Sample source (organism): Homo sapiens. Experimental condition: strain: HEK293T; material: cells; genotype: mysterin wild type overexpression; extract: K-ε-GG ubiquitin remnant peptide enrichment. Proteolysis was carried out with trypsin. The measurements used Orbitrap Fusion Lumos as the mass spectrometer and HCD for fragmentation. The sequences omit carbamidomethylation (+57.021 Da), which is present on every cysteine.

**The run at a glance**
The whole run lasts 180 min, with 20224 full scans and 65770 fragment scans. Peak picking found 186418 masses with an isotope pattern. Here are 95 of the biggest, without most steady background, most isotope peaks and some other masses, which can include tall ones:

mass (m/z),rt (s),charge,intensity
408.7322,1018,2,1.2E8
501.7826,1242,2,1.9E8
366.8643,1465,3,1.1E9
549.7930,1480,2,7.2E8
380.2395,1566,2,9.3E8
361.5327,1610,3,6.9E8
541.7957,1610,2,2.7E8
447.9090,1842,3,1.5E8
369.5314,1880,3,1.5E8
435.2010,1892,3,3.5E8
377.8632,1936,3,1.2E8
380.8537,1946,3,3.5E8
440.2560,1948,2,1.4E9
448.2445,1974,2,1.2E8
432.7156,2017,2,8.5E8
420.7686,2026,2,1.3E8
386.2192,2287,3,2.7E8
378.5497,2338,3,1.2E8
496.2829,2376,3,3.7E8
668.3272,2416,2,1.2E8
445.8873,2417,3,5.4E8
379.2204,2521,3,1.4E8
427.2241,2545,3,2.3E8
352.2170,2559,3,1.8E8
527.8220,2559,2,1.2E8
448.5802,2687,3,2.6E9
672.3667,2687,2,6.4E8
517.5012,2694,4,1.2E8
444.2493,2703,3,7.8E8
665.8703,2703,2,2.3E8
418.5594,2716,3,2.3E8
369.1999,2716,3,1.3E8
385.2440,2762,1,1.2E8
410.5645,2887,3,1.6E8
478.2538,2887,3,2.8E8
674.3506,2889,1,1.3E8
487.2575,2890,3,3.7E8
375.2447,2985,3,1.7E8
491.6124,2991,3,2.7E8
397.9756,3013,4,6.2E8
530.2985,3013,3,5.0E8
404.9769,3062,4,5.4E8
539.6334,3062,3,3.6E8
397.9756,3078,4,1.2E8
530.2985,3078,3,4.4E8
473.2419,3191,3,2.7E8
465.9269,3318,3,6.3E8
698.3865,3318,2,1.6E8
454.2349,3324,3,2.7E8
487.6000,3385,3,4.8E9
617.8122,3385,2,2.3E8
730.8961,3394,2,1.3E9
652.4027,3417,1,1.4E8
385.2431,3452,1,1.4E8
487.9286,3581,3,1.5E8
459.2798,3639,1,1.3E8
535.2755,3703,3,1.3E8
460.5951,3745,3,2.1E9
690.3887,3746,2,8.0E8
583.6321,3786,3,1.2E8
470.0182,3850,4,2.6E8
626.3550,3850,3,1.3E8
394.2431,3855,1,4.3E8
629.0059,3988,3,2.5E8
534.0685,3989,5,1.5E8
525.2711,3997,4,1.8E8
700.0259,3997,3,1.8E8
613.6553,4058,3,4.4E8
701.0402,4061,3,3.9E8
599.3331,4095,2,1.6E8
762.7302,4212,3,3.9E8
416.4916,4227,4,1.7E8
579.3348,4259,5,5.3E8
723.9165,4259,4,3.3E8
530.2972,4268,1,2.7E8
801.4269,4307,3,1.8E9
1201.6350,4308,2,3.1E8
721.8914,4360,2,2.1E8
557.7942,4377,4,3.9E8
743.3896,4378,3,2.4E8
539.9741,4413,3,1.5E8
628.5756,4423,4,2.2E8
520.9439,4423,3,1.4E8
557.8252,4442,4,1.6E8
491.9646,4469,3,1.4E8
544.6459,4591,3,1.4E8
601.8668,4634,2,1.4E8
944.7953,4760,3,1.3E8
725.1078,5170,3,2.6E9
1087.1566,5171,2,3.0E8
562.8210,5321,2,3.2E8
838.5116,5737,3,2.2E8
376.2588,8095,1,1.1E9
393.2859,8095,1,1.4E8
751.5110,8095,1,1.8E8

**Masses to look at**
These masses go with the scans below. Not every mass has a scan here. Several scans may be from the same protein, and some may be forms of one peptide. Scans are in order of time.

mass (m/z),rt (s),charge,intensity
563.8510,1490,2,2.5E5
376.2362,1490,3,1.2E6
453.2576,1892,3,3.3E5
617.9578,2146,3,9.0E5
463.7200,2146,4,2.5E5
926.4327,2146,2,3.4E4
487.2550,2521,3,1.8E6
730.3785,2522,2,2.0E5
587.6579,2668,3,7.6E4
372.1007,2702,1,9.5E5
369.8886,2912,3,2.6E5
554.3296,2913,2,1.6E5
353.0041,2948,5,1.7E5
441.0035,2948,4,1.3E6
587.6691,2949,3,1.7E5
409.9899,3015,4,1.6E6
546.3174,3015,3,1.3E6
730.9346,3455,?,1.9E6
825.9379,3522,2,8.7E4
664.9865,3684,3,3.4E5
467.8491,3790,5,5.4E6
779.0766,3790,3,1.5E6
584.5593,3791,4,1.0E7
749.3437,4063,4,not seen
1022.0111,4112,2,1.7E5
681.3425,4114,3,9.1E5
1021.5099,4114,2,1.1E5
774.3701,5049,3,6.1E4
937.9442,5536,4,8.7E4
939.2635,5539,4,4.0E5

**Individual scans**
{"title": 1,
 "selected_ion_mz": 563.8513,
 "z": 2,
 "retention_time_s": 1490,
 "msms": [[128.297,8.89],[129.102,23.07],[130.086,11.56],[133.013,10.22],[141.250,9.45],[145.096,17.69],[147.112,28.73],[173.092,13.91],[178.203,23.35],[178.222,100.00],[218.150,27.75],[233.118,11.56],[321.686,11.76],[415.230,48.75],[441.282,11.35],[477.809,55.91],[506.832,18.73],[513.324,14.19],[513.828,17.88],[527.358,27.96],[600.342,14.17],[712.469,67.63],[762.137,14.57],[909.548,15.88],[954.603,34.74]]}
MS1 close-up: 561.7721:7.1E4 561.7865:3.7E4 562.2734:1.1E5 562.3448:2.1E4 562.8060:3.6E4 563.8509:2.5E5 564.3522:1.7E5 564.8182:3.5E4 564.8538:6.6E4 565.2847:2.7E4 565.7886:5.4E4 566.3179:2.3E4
Ranked matches: {"TAK(gg)GKPVLAK": 0.99}
Protein: L-aminoadipate-semialdehyde dehydrogenase-phosphopantetheinyl transferase (AASDHPPT, Q9NRN7)
Fragment ions: 129.102 is y1-H2O, 130.086 is y1-NH3, 145.096 is a2, 147.112 is y1, 173.092 is b2, 218.150 is y2, 415.230 is b3, 477.809 is y8++, 513.324 is y9++, 513.828 is y9++ isotope, 527.358 is y5, 600.342 is b5, 712.469 is y7, 909.548 is b8, 954.603 is y8

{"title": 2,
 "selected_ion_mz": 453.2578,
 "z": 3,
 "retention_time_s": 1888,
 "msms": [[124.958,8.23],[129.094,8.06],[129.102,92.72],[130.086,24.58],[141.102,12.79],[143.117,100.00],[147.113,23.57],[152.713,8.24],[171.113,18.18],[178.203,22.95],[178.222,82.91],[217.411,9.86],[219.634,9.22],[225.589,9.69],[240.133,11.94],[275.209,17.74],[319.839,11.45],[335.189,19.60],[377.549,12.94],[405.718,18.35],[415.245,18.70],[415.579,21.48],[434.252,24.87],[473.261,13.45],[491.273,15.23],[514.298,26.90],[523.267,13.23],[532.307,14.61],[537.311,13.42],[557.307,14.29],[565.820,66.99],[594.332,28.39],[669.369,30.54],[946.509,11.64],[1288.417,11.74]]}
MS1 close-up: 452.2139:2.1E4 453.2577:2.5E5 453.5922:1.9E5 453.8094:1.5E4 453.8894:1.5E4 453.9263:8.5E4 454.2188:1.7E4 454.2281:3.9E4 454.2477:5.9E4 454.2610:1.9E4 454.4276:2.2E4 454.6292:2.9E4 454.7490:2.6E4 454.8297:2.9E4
Ranked matches: {"GLK(gg)YLHQEKK": 0.99}
Protein: Lymphokine-activated killer T-cell-originated protein kinase (PBK, Q96KB5)
Fragment ions: 129.102 is y1-H2O, 130.086 is y1-NH3, 143.117 is a2, 147.113 is y1, 171.113 is b2, 275.209 is y2, 335.189 is y5++, 434.252 is y9+++, 473.261 is y7++, 514.298 is y4-H2O, 523.267 is HQEK internal, 532.307 is y4, 594.332 is y8++, 669.369 is y5

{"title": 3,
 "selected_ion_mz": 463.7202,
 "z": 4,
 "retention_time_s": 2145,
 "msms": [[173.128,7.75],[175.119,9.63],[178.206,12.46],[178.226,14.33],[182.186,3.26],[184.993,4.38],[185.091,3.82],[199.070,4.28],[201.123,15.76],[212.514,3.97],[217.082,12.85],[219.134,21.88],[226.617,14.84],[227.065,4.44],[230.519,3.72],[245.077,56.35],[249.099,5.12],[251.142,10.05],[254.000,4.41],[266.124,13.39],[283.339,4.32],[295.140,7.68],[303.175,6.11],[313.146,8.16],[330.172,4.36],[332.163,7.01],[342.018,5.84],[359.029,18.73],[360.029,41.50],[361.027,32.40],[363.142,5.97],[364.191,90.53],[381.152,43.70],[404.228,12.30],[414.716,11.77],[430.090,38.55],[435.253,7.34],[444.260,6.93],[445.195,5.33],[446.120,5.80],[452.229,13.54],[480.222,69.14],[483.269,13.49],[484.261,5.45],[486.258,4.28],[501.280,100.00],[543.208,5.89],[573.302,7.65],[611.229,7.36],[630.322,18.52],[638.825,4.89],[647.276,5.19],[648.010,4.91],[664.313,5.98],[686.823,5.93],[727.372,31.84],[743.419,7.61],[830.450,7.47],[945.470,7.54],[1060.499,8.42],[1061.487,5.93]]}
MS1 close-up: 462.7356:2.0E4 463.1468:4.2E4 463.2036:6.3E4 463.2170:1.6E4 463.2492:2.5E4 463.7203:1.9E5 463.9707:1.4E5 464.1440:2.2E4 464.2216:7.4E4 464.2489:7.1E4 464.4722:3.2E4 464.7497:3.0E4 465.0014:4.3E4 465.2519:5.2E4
Ranked matches: {"HQDVPSQDDSK(gg)PTQR": 0.99}
Protein: L-aminoadipate-semialdehyde dehydrogenase-phosphopantetheinyl transferase (AASDHPPT, Q9NRN7)
Fragment ions: 175.119 is y1, 249.099 is b2-NH3, 251.142 is y4++, 266.124 is b2, 303.175 is y2, 363.142 is b3-H2O, 381.152 is b3, 404.228 is y3, 445.195 is b8-H2O++, 452.229 is a4, 480.222 is b4, 483.269 is y4-H2O, 484.261 is y4-NH3, 501.280 is y4, 543.208 is PSQDD internal, 647.276 is b6-NH3, 664.313 is b6, 686.823 is y11++, 743.419 is y5, 830.450 is y6, 945.470 is y7, 1060.499 is y8

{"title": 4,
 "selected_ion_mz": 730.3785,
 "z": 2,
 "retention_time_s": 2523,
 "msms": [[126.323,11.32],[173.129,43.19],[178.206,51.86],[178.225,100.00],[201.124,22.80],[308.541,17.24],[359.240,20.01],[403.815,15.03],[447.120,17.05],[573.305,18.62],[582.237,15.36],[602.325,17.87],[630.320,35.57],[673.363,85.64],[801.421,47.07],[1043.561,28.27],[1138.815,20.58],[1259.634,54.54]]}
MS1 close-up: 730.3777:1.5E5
Ranked matches: {"TVDTK(gg)QAQDLAR": 0.99}
Protein: GTPase KRas (KRAS, P01116)
Fragment ions: 173.129 is a2, 201.124 is b2, 359.240 is y3, 602.325 is y5, 630.320 is y10++, 673.363 is y6, 801.421 is y7, 1043.561 is y8, 1259.634 is y10

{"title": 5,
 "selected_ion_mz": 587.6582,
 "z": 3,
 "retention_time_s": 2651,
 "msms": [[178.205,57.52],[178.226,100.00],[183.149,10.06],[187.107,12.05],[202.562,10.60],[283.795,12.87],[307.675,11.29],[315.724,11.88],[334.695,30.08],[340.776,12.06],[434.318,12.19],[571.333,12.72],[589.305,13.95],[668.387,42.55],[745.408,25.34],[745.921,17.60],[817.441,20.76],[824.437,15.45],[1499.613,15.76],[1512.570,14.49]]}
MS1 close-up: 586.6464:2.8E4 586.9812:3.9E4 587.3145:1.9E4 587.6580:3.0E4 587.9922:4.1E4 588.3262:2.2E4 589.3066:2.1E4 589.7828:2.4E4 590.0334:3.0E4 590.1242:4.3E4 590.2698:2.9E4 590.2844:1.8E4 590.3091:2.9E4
Ranked matches: {"IGTPTRPCPLPPGK(gg)R": 0.90}
Protein: Epidermal growth factor receptor substrate 15 (EPS15, P42566)
Fragment ions: 334.695 is y5++, 571.333 is y4, 668.387 is y5, 745.408 is y12++, 824.437 is y14++

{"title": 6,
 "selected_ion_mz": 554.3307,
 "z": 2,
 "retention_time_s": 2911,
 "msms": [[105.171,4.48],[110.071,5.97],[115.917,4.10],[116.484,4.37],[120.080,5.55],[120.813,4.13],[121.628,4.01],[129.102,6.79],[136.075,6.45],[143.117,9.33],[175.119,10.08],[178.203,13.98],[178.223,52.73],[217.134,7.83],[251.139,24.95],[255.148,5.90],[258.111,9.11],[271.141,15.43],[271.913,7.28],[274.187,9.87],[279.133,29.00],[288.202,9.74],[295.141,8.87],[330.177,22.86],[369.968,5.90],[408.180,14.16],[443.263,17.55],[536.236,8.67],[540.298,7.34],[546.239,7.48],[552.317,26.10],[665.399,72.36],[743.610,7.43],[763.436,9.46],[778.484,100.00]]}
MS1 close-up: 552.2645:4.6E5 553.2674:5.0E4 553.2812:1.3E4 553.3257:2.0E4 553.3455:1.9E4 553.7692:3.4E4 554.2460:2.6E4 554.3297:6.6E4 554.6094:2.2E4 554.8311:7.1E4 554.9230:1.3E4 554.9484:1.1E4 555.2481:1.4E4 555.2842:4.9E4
Ranked matches: {"SK(gg)IITYIR": 0.99}
Protein: Lysine--tRNA ligase (KARS1, Q15046)
Fragment ions: 136.075 is immonium Y, 175.119 is y1, 288.202 is y2, 330.177 is b2, 443.263 is b3, 552.317 is y4, 665.399 is y5, 778.484 is y6

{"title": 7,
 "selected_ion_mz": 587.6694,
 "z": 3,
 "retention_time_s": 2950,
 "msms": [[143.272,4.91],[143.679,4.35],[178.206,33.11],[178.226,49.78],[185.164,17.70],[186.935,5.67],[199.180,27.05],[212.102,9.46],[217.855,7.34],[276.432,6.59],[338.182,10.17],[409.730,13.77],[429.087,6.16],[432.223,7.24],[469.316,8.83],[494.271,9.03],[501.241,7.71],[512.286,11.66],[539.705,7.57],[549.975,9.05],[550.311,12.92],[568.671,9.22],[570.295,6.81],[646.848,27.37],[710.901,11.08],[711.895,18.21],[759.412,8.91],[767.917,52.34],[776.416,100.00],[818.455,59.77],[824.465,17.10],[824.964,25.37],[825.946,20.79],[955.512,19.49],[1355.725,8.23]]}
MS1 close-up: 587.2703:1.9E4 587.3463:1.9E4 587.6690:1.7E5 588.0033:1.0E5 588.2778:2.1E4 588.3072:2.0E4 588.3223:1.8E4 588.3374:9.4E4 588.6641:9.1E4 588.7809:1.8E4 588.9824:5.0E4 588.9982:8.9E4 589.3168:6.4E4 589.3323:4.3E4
Ranked matches: {"ILK(gg)SLHHPNIVGYR": 0.99}
Protein: Lymphokine-activated killer T-cell-originated protein kinase (PBK, Q96KB5)
Fragment ions: 199.180 is a2, 212.102 is PN internal, 338.182 is y2, 409.730 is y7++, 469.316 is b3, 494.271 is y4, 549.975 is y13+++, 550.311 is y13+++ isotope, 646.848 is y11++, 767.917 is y12++, 818.455 is y7, 824.465 is y13++, 824.964 is y13++ isotope, 955.512 is y8

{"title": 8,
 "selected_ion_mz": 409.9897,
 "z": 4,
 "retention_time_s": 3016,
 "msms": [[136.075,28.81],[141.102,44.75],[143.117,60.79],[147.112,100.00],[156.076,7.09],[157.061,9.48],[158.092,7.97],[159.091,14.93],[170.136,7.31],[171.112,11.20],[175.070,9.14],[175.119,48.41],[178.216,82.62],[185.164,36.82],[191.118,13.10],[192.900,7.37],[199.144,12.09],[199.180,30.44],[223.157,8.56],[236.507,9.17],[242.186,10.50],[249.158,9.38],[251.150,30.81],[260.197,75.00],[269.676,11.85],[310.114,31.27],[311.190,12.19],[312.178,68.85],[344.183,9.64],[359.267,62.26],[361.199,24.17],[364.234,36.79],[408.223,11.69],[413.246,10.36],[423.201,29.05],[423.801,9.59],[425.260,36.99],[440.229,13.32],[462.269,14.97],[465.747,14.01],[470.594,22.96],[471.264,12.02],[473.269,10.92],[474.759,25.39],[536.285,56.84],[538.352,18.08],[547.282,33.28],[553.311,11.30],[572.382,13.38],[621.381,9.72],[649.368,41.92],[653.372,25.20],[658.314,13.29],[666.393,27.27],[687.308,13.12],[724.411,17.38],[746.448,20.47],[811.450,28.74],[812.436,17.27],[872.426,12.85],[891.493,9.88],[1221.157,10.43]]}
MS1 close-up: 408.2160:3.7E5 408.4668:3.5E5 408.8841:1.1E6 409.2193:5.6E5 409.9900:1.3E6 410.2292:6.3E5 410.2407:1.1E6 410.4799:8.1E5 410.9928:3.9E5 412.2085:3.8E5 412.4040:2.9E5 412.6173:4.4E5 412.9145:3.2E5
Ranked matches: {"LLHGDIK(gg)SSNVVIK": 0.99}
Protein: Lymphokine-activated killer T-cell-originated protein kinase (PBK, Q96KB5)
Fragment ions: 147.112 is y1, 199.180 is a2, 242.186 is y2-H2O, 260.197 is y2, 310.114 is HGD internal, 359.267 is y3, 364.234 is b3, 423.201 is LHGD internal, 536.285 is b5, 572.382 is y5, 649.368 is b6, 746.448 is y7, 891.493 is b7

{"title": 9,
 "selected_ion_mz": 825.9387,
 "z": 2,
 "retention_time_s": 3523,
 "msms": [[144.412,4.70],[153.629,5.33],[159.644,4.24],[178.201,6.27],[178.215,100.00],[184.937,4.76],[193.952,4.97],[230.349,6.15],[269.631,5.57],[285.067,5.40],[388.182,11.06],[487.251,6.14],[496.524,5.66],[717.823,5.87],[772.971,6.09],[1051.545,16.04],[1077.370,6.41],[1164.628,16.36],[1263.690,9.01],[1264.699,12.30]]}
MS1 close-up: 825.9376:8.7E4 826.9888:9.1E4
Ranked matches: {"SSNVVIK(gg)GDFETIK": 0.50, "SSNVVIKGDFETIK(gg)": 0.10}
Too few site-determining ions to place the modification firmly.
Protein: Lymphokine-activated killer T-cell-originated protein kinase (PBK, Q96KB5), if the peptide is right
Fragment ions, assuming the first: 388.182 is b4, 487.251 is b5, 1051.545 is y8, 1164.628 is y9, 1263.690 is y10, 1264.699 is y10 isotope

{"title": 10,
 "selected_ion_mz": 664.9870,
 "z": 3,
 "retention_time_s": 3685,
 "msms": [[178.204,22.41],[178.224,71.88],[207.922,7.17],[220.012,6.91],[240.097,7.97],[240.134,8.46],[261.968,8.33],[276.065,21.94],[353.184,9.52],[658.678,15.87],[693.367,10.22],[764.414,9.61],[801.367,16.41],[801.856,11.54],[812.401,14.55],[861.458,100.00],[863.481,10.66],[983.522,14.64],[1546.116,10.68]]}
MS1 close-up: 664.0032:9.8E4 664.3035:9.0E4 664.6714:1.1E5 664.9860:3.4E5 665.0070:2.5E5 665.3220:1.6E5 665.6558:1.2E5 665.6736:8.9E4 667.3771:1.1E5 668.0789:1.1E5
Ranked matches: {"DCLADVDTK(gg)PAYQNLR": 0.90}
Protein: Biorientation of chromosomes in cell division protein 1 (BOD1, Q96IK1) (or a close relative)
Fragment ions: 276.065 is b2, 693.367 is y5, 764.414 is y6, 861.458 is y7

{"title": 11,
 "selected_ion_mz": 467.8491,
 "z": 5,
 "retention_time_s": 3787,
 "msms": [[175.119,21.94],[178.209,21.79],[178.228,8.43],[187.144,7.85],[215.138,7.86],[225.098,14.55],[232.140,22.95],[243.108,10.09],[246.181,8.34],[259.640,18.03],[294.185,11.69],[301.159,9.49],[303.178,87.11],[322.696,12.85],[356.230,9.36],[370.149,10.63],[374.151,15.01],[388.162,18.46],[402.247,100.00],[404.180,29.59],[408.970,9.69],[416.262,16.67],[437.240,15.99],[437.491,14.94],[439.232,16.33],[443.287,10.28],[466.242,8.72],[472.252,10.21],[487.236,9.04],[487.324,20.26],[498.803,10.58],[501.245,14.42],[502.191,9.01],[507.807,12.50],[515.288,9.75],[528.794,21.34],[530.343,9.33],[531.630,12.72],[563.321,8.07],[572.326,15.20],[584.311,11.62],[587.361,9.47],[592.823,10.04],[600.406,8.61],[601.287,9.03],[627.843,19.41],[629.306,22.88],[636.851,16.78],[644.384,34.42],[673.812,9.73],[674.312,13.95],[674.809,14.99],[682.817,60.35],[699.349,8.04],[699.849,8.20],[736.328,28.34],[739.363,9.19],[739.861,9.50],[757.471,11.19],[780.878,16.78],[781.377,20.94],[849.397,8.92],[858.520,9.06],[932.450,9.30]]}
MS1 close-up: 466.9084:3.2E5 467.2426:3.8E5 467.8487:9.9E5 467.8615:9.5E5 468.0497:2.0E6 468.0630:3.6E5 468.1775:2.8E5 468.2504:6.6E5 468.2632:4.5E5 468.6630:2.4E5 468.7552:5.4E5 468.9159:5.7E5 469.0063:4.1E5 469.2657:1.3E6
Ranked matches: {"YSHLQPGDHLTDITLK(gg)VAGR": 0.99}
Protein: Lysine--tRNA ligase (KARS1, Q15046)
Fragment ions: 175.119 is y1, 187.144 is LT-CO internal, 215.138 is LT internal, 225.098 is SH internal, 232.140 is y2, 303.178 is y3, 322.696 is y5++, 356.230 is LK(gg) internal, 370.149 is b3-H2O, 388.162 is b3, 402.247 is y4, 466.242 is SHLQ internal, 501.245 is b4, 629.306 is b5, 644.384 is y5, 673.812 is b12-H2O++, 674.312 is b12-NH3++, 674.809 is b12-NH3++ isotope, 682.817 is b12++, 739.363 is b13++, 739.861 is b13++ isotope, 757.471 is y6, 780.878 is b14-H2O++, 781.377 is b14-NH3++, 858.520 is y7

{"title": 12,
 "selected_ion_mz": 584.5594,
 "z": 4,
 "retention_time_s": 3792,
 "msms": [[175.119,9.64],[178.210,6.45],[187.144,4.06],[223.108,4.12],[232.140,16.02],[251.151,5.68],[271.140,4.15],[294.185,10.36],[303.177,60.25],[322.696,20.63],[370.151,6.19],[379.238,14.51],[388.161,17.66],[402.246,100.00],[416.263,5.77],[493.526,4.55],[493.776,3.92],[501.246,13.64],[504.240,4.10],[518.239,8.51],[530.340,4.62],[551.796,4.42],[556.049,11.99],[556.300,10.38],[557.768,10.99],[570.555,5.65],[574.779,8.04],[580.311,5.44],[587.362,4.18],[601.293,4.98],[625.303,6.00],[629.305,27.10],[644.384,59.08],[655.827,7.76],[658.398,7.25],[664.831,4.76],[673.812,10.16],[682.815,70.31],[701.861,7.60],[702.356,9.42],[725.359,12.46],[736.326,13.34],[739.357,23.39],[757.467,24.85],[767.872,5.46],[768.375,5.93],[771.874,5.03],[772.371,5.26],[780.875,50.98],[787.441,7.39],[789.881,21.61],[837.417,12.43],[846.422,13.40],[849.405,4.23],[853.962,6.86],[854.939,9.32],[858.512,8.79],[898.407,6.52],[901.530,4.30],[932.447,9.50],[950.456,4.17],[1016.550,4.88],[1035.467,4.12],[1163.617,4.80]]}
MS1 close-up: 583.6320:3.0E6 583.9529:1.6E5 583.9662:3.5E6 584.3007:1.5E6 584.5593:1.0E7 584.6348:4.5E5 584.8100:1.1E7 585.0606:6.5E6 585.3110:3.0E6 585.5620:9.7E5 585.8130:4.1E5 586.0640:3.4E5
The same neutral mass as scan 11, in a different charge state and at about the same time. The peaks in common include scan 11's y1, y2, y3, y4, y5, y5++, y6 and y7.
Ranked matches: {"YSHLQPGDHLTDITLK(gg)VAGR": 0.99}
Protein: Lysine--tRNA ligase (KARS1, Q15046)
Fragment ions: 175.119 is y1, 223.108 is a2, 232.140 is y2, 251.151 is HL internal, 303.177 is y3, 322.696 is y5++, 370.151 is b3-H2O, 379.238 is y6++, 388.161 is b3, 402.246 is y4, 501.246 is b4, 518.239 is b9++, 574.779 is b10++, 625.303 is b11++, 629.305 is b5, 644.384 is y5, 673.812 is b12-H2O++, 682.815 is b12++, 739.357 is b13++, 757.467 is y6, 780.875 is b14-H2O++, 789.881 is b14++, 837.417 is b15-H2O++, 846.422 is b15++, 853.962 is y15++, 858.512 is y7, 898.407 is b8, 1035.467 is b9

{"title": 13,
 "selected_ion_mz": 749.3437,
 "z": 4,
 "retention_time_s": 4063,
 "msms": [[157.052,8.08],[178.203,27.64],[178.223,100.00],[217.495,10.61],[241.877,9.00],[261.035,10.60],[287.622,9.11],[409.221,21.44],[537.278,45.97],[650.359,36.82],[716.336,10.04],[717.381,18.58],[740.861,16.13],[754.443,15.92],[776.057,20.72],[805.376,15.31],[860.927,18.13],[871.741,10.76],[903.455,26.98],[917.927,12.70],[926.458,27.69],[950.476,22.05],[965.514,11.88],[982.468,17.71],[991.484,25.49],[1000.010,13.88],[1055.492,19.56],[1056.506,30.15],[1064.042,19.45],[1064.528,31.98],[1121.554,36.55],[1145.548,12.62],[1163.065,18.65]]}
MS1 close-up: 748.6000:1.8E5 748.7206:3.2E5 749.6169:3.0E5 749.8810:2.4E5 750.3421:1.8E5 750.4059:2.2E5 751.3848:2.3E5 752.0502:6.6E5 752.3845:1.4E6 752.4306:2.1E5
Ranked matches: {"GETDGK(gg)NPKPCSEAASSQKENQGVM(ox)SK": 0.30, "GETDGKNPK(gg)PCSEAASSQKENQGVM(ox)SK": 0.25}
Too few site-determining ions to place the modification firmly.
Protein: Inactive tyrosine-protein kinase PEAK1 (PEAK1, Q9H792), if the peptide is right
Fragment ions, assuming the first: 537.278 is y5, 740.861 is y14++, 805.376 is y15++

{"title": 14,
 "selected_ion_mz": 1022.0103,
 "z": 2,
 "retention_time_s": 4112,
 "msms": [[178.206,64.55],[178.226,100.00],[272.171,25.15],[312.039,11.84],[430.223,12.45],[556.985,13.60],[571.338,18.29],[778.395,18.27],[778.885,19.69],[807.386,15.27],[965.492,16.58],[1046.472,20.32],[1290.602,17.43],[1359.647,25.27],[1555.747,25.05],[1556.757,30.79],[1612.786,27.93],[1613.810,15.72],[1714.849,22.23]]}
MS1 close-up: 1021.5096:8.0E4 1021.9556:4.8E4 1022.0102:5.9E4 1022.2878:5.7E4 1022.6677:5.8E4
Ranked matches: {"GSAITGPVAK(gg)ECADLWPR selected as M+1": 0.90}
Protein: Large ribosomal subunit protein uL14 (RPL23, P62829)
Fragment ions: 272.171 is y2, 430.223 is b5, 571.338 is y4, 778.395 is y12++, 1046.472 is y8, 1359.647 is y10, 1555.747 is y12, 1556.757 is y12 isotope, 1612.786 is y13

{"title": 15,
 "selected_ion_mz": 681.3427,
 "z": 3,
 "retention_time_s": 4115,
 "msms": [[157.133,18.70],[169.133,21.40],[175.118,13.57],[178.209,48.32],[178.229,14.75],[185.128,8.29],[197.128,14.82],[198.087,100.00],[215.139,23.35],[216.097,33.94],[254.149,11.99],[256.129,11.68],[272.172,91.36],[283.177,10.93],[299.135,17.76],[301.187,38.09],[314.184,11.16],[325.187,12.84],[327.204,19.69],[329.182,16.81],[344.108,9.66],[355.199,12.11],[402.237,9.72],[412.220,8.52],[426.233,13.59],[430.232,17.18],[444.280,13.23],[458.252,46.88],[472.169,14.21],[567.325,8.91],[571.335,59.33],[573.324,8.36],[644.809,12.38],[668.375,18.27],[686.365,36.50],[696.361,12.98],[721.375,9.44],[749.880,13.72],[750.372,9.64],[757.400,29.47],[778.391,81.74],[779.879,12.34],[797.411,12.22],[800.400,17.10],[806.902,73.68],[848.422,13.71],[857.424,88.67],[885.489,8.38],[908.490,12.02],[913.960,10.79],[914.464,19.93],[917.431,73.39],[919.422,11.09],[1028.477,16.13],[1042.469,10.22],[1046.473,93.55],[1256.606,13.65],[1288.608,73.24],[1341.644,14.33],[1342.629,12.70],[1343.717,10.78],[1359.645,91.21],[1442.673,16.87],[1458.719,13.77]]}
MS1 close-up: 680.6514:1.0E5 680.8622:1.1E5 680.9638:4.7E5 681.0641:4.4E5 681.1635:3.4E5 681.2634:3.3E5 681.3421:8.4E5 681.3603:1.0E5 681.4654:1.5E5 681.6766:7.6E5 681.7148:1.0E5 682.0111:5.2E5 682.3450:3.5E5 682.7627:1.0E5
Ranked matches: {"GSAITGPVAK(gg)ECADLWPR": 0.99}
Protein: Large ribosomal subunit protein uL14 (RPL23, P62829)
Fragment ions: 157.133 is AI-CO internal, 169.133 is PV-CO internal, 175.118 is y1, 185.128 is AI internal, 197.128 is PV internal, 198.087 is b3-H2O, 215.139 is IT internal, 216.097 is b3, 254.149 is GPV internal, 256.129 is TGP internal, 272.172 is y2, 301.187 is a4, 314.184 is AK(gg) internal, 325.187 is GPVA internal, 329.182 is b4, 355.199 is TGPV internal, 402.237 is a5, 412.220 is b5-H2O, 430.232 is b5, 458.252 is y3, 571.335 is y4, 644.809 is y9++, 686.365 is y5, 757.400 is y6, 778.391 is y12++, 806.902 is y13++, 848.422 is y14-H2O++, 857.424 is y14++, 913.960 is y15++, 914.464 is y15++ isotope, 917.431 is y7, 1046.473 is y8, 1288.608 is y9, 1341.644 is y10-H2O, 1342.629 is y10-NH3, 1359.645 is y10, 1458.719 is y11

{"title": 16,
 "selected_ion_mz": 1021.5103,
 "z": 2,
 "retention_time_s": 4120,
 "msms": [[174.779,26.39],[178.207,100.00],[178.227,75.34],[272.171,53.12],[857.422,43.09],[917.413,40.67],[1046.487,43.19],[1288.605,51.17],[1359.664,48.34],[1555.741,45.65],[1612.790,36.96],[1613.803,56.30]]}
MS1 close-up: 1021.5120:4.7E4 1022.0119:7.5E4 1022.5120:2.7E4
The same neutral mass as scan 15, in a different charge state and at about the same time. The peaks in common include that scan's y2, y7, y8, y9, y10 and y14++.
Ranked matches: {"GSAITGPVAK(gg)ECADLWPR": 0.90}
Protein: Large ribosomal subunit protein uL14 (RPL23, P62829)
Fragment ions: 272.171 is y2, 857.422 is y14++, 917.413 is y7, 1046.487 is y8, 1288.605 is y9, 1359.664 is y10, 1555.741 is y12, 1612.790 is y13, 1613.803 is y13 isotope

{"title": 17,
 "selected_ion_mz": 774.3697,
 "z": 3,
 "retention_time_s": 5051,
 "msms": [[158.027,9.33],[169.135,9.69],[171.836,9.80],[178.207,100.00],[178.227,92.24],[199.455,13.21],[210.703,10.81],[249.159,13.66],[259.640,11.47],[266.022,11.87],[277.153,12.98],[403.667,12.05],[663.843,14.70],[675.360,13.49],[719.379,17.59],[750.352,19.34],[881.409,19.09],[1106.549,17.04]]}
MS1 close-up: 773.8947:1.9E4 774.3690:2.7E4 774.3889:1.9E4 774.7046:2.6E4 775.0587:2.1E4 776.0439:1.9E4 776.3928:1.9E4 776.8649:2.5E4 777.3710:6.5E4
Ranked matches: {"IYFGK(gg)DIPNMFMDSAGSVSK": 0.60}
Protein: Erlin-2 (ERLIN2, O94905), if the peptide is right
Fragment ions: 249.159 is a2, 277.153 is b2, 750.352 is y8, 881.409 is y9

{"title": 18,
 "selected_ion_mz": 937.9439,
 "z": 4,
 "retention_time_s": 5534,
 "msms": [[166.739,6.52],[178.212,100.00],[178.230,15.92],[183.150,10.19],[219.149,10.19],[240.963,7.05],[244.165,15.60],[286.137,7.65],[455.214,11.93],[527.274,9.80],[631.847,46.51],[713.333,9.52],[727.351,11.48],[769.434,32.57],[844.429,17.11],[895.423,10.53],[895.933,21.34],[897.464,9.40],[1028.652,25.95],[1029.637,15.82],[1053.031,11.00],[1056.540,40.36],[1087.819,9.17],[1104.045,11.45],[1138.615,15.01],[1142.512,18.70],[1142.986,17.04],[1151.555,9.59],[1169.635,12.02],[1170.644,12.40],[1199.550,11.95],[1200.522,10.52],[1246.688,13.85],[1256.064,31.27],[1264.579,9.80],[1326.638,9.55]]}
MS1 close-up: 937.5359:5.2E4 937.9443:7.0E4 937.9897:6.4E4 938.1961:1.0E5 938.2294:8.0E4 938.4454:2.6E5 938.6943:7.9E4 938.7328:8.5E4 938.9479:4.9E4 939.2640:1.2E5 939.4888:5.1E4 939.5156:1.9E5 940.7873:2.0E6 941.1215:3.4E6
Ranked matches: {"ICDVGVSLPLDENMTVTDPEACYIGTEPWK(gg)PK": 0.60}
Protein: Lymphokine-activated killer T-cell-originated protein kinase (PBK, Q96KB5), if the peptide is right
Fragment ions: 244.165 is y2, 455.214 is PLDE internal, 713.333 is b7-H2O, 769.434 is y5, 844.429 is b8, 895.423 is y14++, 1056.540 is y8, 1151.555 is b11-H2O, 1169.635 is y9, 1170.644 is y9 isotope

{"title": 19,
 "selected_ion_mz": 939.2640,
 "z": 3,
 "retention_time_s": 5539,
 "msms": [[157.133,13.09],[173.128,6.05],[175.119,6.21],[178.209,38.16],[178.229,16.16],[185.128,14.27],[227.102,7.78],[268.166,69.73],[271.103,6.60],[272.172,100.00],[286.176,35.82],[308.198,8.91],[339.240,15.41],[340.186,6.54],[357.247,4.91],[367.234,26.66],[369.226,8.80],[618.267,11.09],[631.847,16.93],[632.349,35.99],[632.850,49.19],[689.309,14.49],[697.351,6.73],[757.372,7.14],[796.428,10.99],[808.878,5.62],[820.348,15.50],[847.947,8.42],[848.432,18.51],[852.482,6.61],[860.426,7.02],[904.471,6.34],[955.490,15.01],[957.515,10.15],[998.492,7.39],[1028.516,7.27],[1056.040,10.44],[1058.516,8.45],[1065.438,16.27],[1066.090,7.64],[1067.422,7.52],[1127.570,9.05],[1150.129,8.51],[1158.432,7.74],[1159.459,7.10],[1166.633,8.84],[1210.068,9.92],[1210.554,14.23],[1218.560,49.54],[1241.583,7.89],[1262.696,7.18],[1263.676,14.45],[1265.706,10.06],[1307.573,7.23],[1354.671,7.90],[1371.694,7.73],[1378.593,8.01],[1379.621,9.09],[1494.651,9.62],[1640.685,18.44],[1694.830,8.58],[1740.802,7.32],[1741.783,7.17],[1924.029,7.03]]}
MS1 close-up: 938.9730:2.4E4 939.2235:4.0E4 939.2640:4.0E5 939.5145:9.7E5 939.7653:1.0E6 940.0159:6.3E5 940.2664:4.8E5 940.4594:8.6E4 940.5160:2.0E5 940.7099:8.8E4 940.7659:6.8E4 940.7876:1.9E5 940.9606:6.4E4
Ranked matches: no confident match

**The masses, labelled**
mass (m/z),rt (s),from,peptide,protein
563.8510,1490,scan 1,TAK(gg)GKPVLAK,AASDHPPT
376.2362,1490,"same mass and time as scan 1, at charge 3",TAK(gg)GKPVLAK,AASDHPPT
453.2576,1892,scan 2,GLK(gg)YLHQEKK,PBK
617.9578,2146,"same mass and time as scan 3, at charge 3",HQDVPSQDDSK(gg)PTQR,AASDHPPT
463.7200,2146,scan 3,HQDVPSQDDSK(gg)PTQR,AASDHPPT
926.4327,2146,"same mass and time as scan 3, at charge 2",HQDVPSQDDSK(gg)PTQR,AASDHPPT
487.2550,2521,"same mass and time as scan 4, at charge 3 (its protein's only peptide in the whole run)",TVDTK(gg)QAQDLAR,KRAS (rests on one peptide)
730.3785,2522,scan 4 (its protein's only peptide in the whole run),TVDTK(gg)QAQDLAR,KRAS (rests on one peptide)
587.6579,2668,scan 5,IGTPTRPCPLPPGK(gg)R,EPS15
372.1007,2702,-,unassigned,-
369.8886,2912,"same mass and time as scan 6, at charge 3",SK(gg)IITYIR,KARS1
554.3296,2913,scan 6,SK(gg)IITYIR,KARS1
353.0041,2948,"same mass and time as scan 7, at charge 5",ILK(gg)SLHHPNIVGYR,PBK
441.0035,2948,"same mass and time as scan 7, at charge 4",ILK(gg)SLHHPNIVGYR,PBK
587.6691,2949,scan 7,ILK(gg)SLHHPNIVGYR,PBK
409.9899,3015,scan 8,LLHGDIK(gg)SSNVVIK,PBK
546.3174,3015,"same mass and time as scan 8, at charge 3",LLHGDIK(gg)SSNVVIK,PBK
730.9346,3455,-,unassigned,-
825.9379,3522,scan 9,SSNVVIK(gg)GDFETIK (uncertain),"PBK, if the peptide is right"
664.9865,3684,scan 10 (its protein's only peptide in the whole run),DCLADVDTK(gg)PAYQNLR,BOD1 (or a close relative) (rests on one peptide)
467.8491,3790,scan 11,YSHLQPGDHLTDITLK(gg)VAGR,KARS1
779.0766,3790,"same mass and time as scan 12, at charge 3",YSHLQPGDHLTDITLK(gg)VAGR,KARS1
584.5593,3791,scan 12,YSHLQPGDHLTDITLK(gg)VAGR,KARS1
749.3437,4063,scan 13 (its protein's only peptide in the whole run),GETDGK(gg)NPKPCSEAASSQKENQGVM(ox)SK (only a guess),"PEAK1, if the peptide is right (rests on one peptide)"
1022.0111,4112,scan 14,GSAITGPVAK(gg)ECADLWPR selected as M+1,RPL23
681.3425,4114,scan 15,GSAITGPVAK(gg)ECADLWPR,RPL23
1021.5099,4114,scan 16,GSAITGPVAK(gg)ECADLWPR,RPL23
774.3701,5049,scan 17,IYFGK(gg)DIPNMFMDSAGSVSK (uncertain),"ERLIN2, if the peptide is right"
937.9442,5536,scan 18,ICDVGVSLPLDENMTVTDPEACYIGTEPWK(gg)PK (uncertain),"PBK, if the peptide is right"
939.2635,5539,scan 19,unassigned,-

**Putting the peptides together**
- Scans 1 and 3: 2 peptides of L-aminoadipate-semialdehyde dehydrogenase-phosphopantetheinyl transferase (AASDHPPT, Q9NRN7). These scans cover residues 87-96 and 253-267 of its 309 residues.
- Scans 2, 7 and 8: 3 peptides of Lymphokine-activated killer T-cell-originated protein kinase (PBK, Q96KB5). These scans cover residues 88-101 and 153-176 of its 322 residues. Scans 9 and 18 may belong here too.
- Scans 6, 11 and 12: 2 peptides of Lysine--tRNA ligase (KARS1, Q15046). These scans cover residues 112-131 and 248-255 of its 597 residues.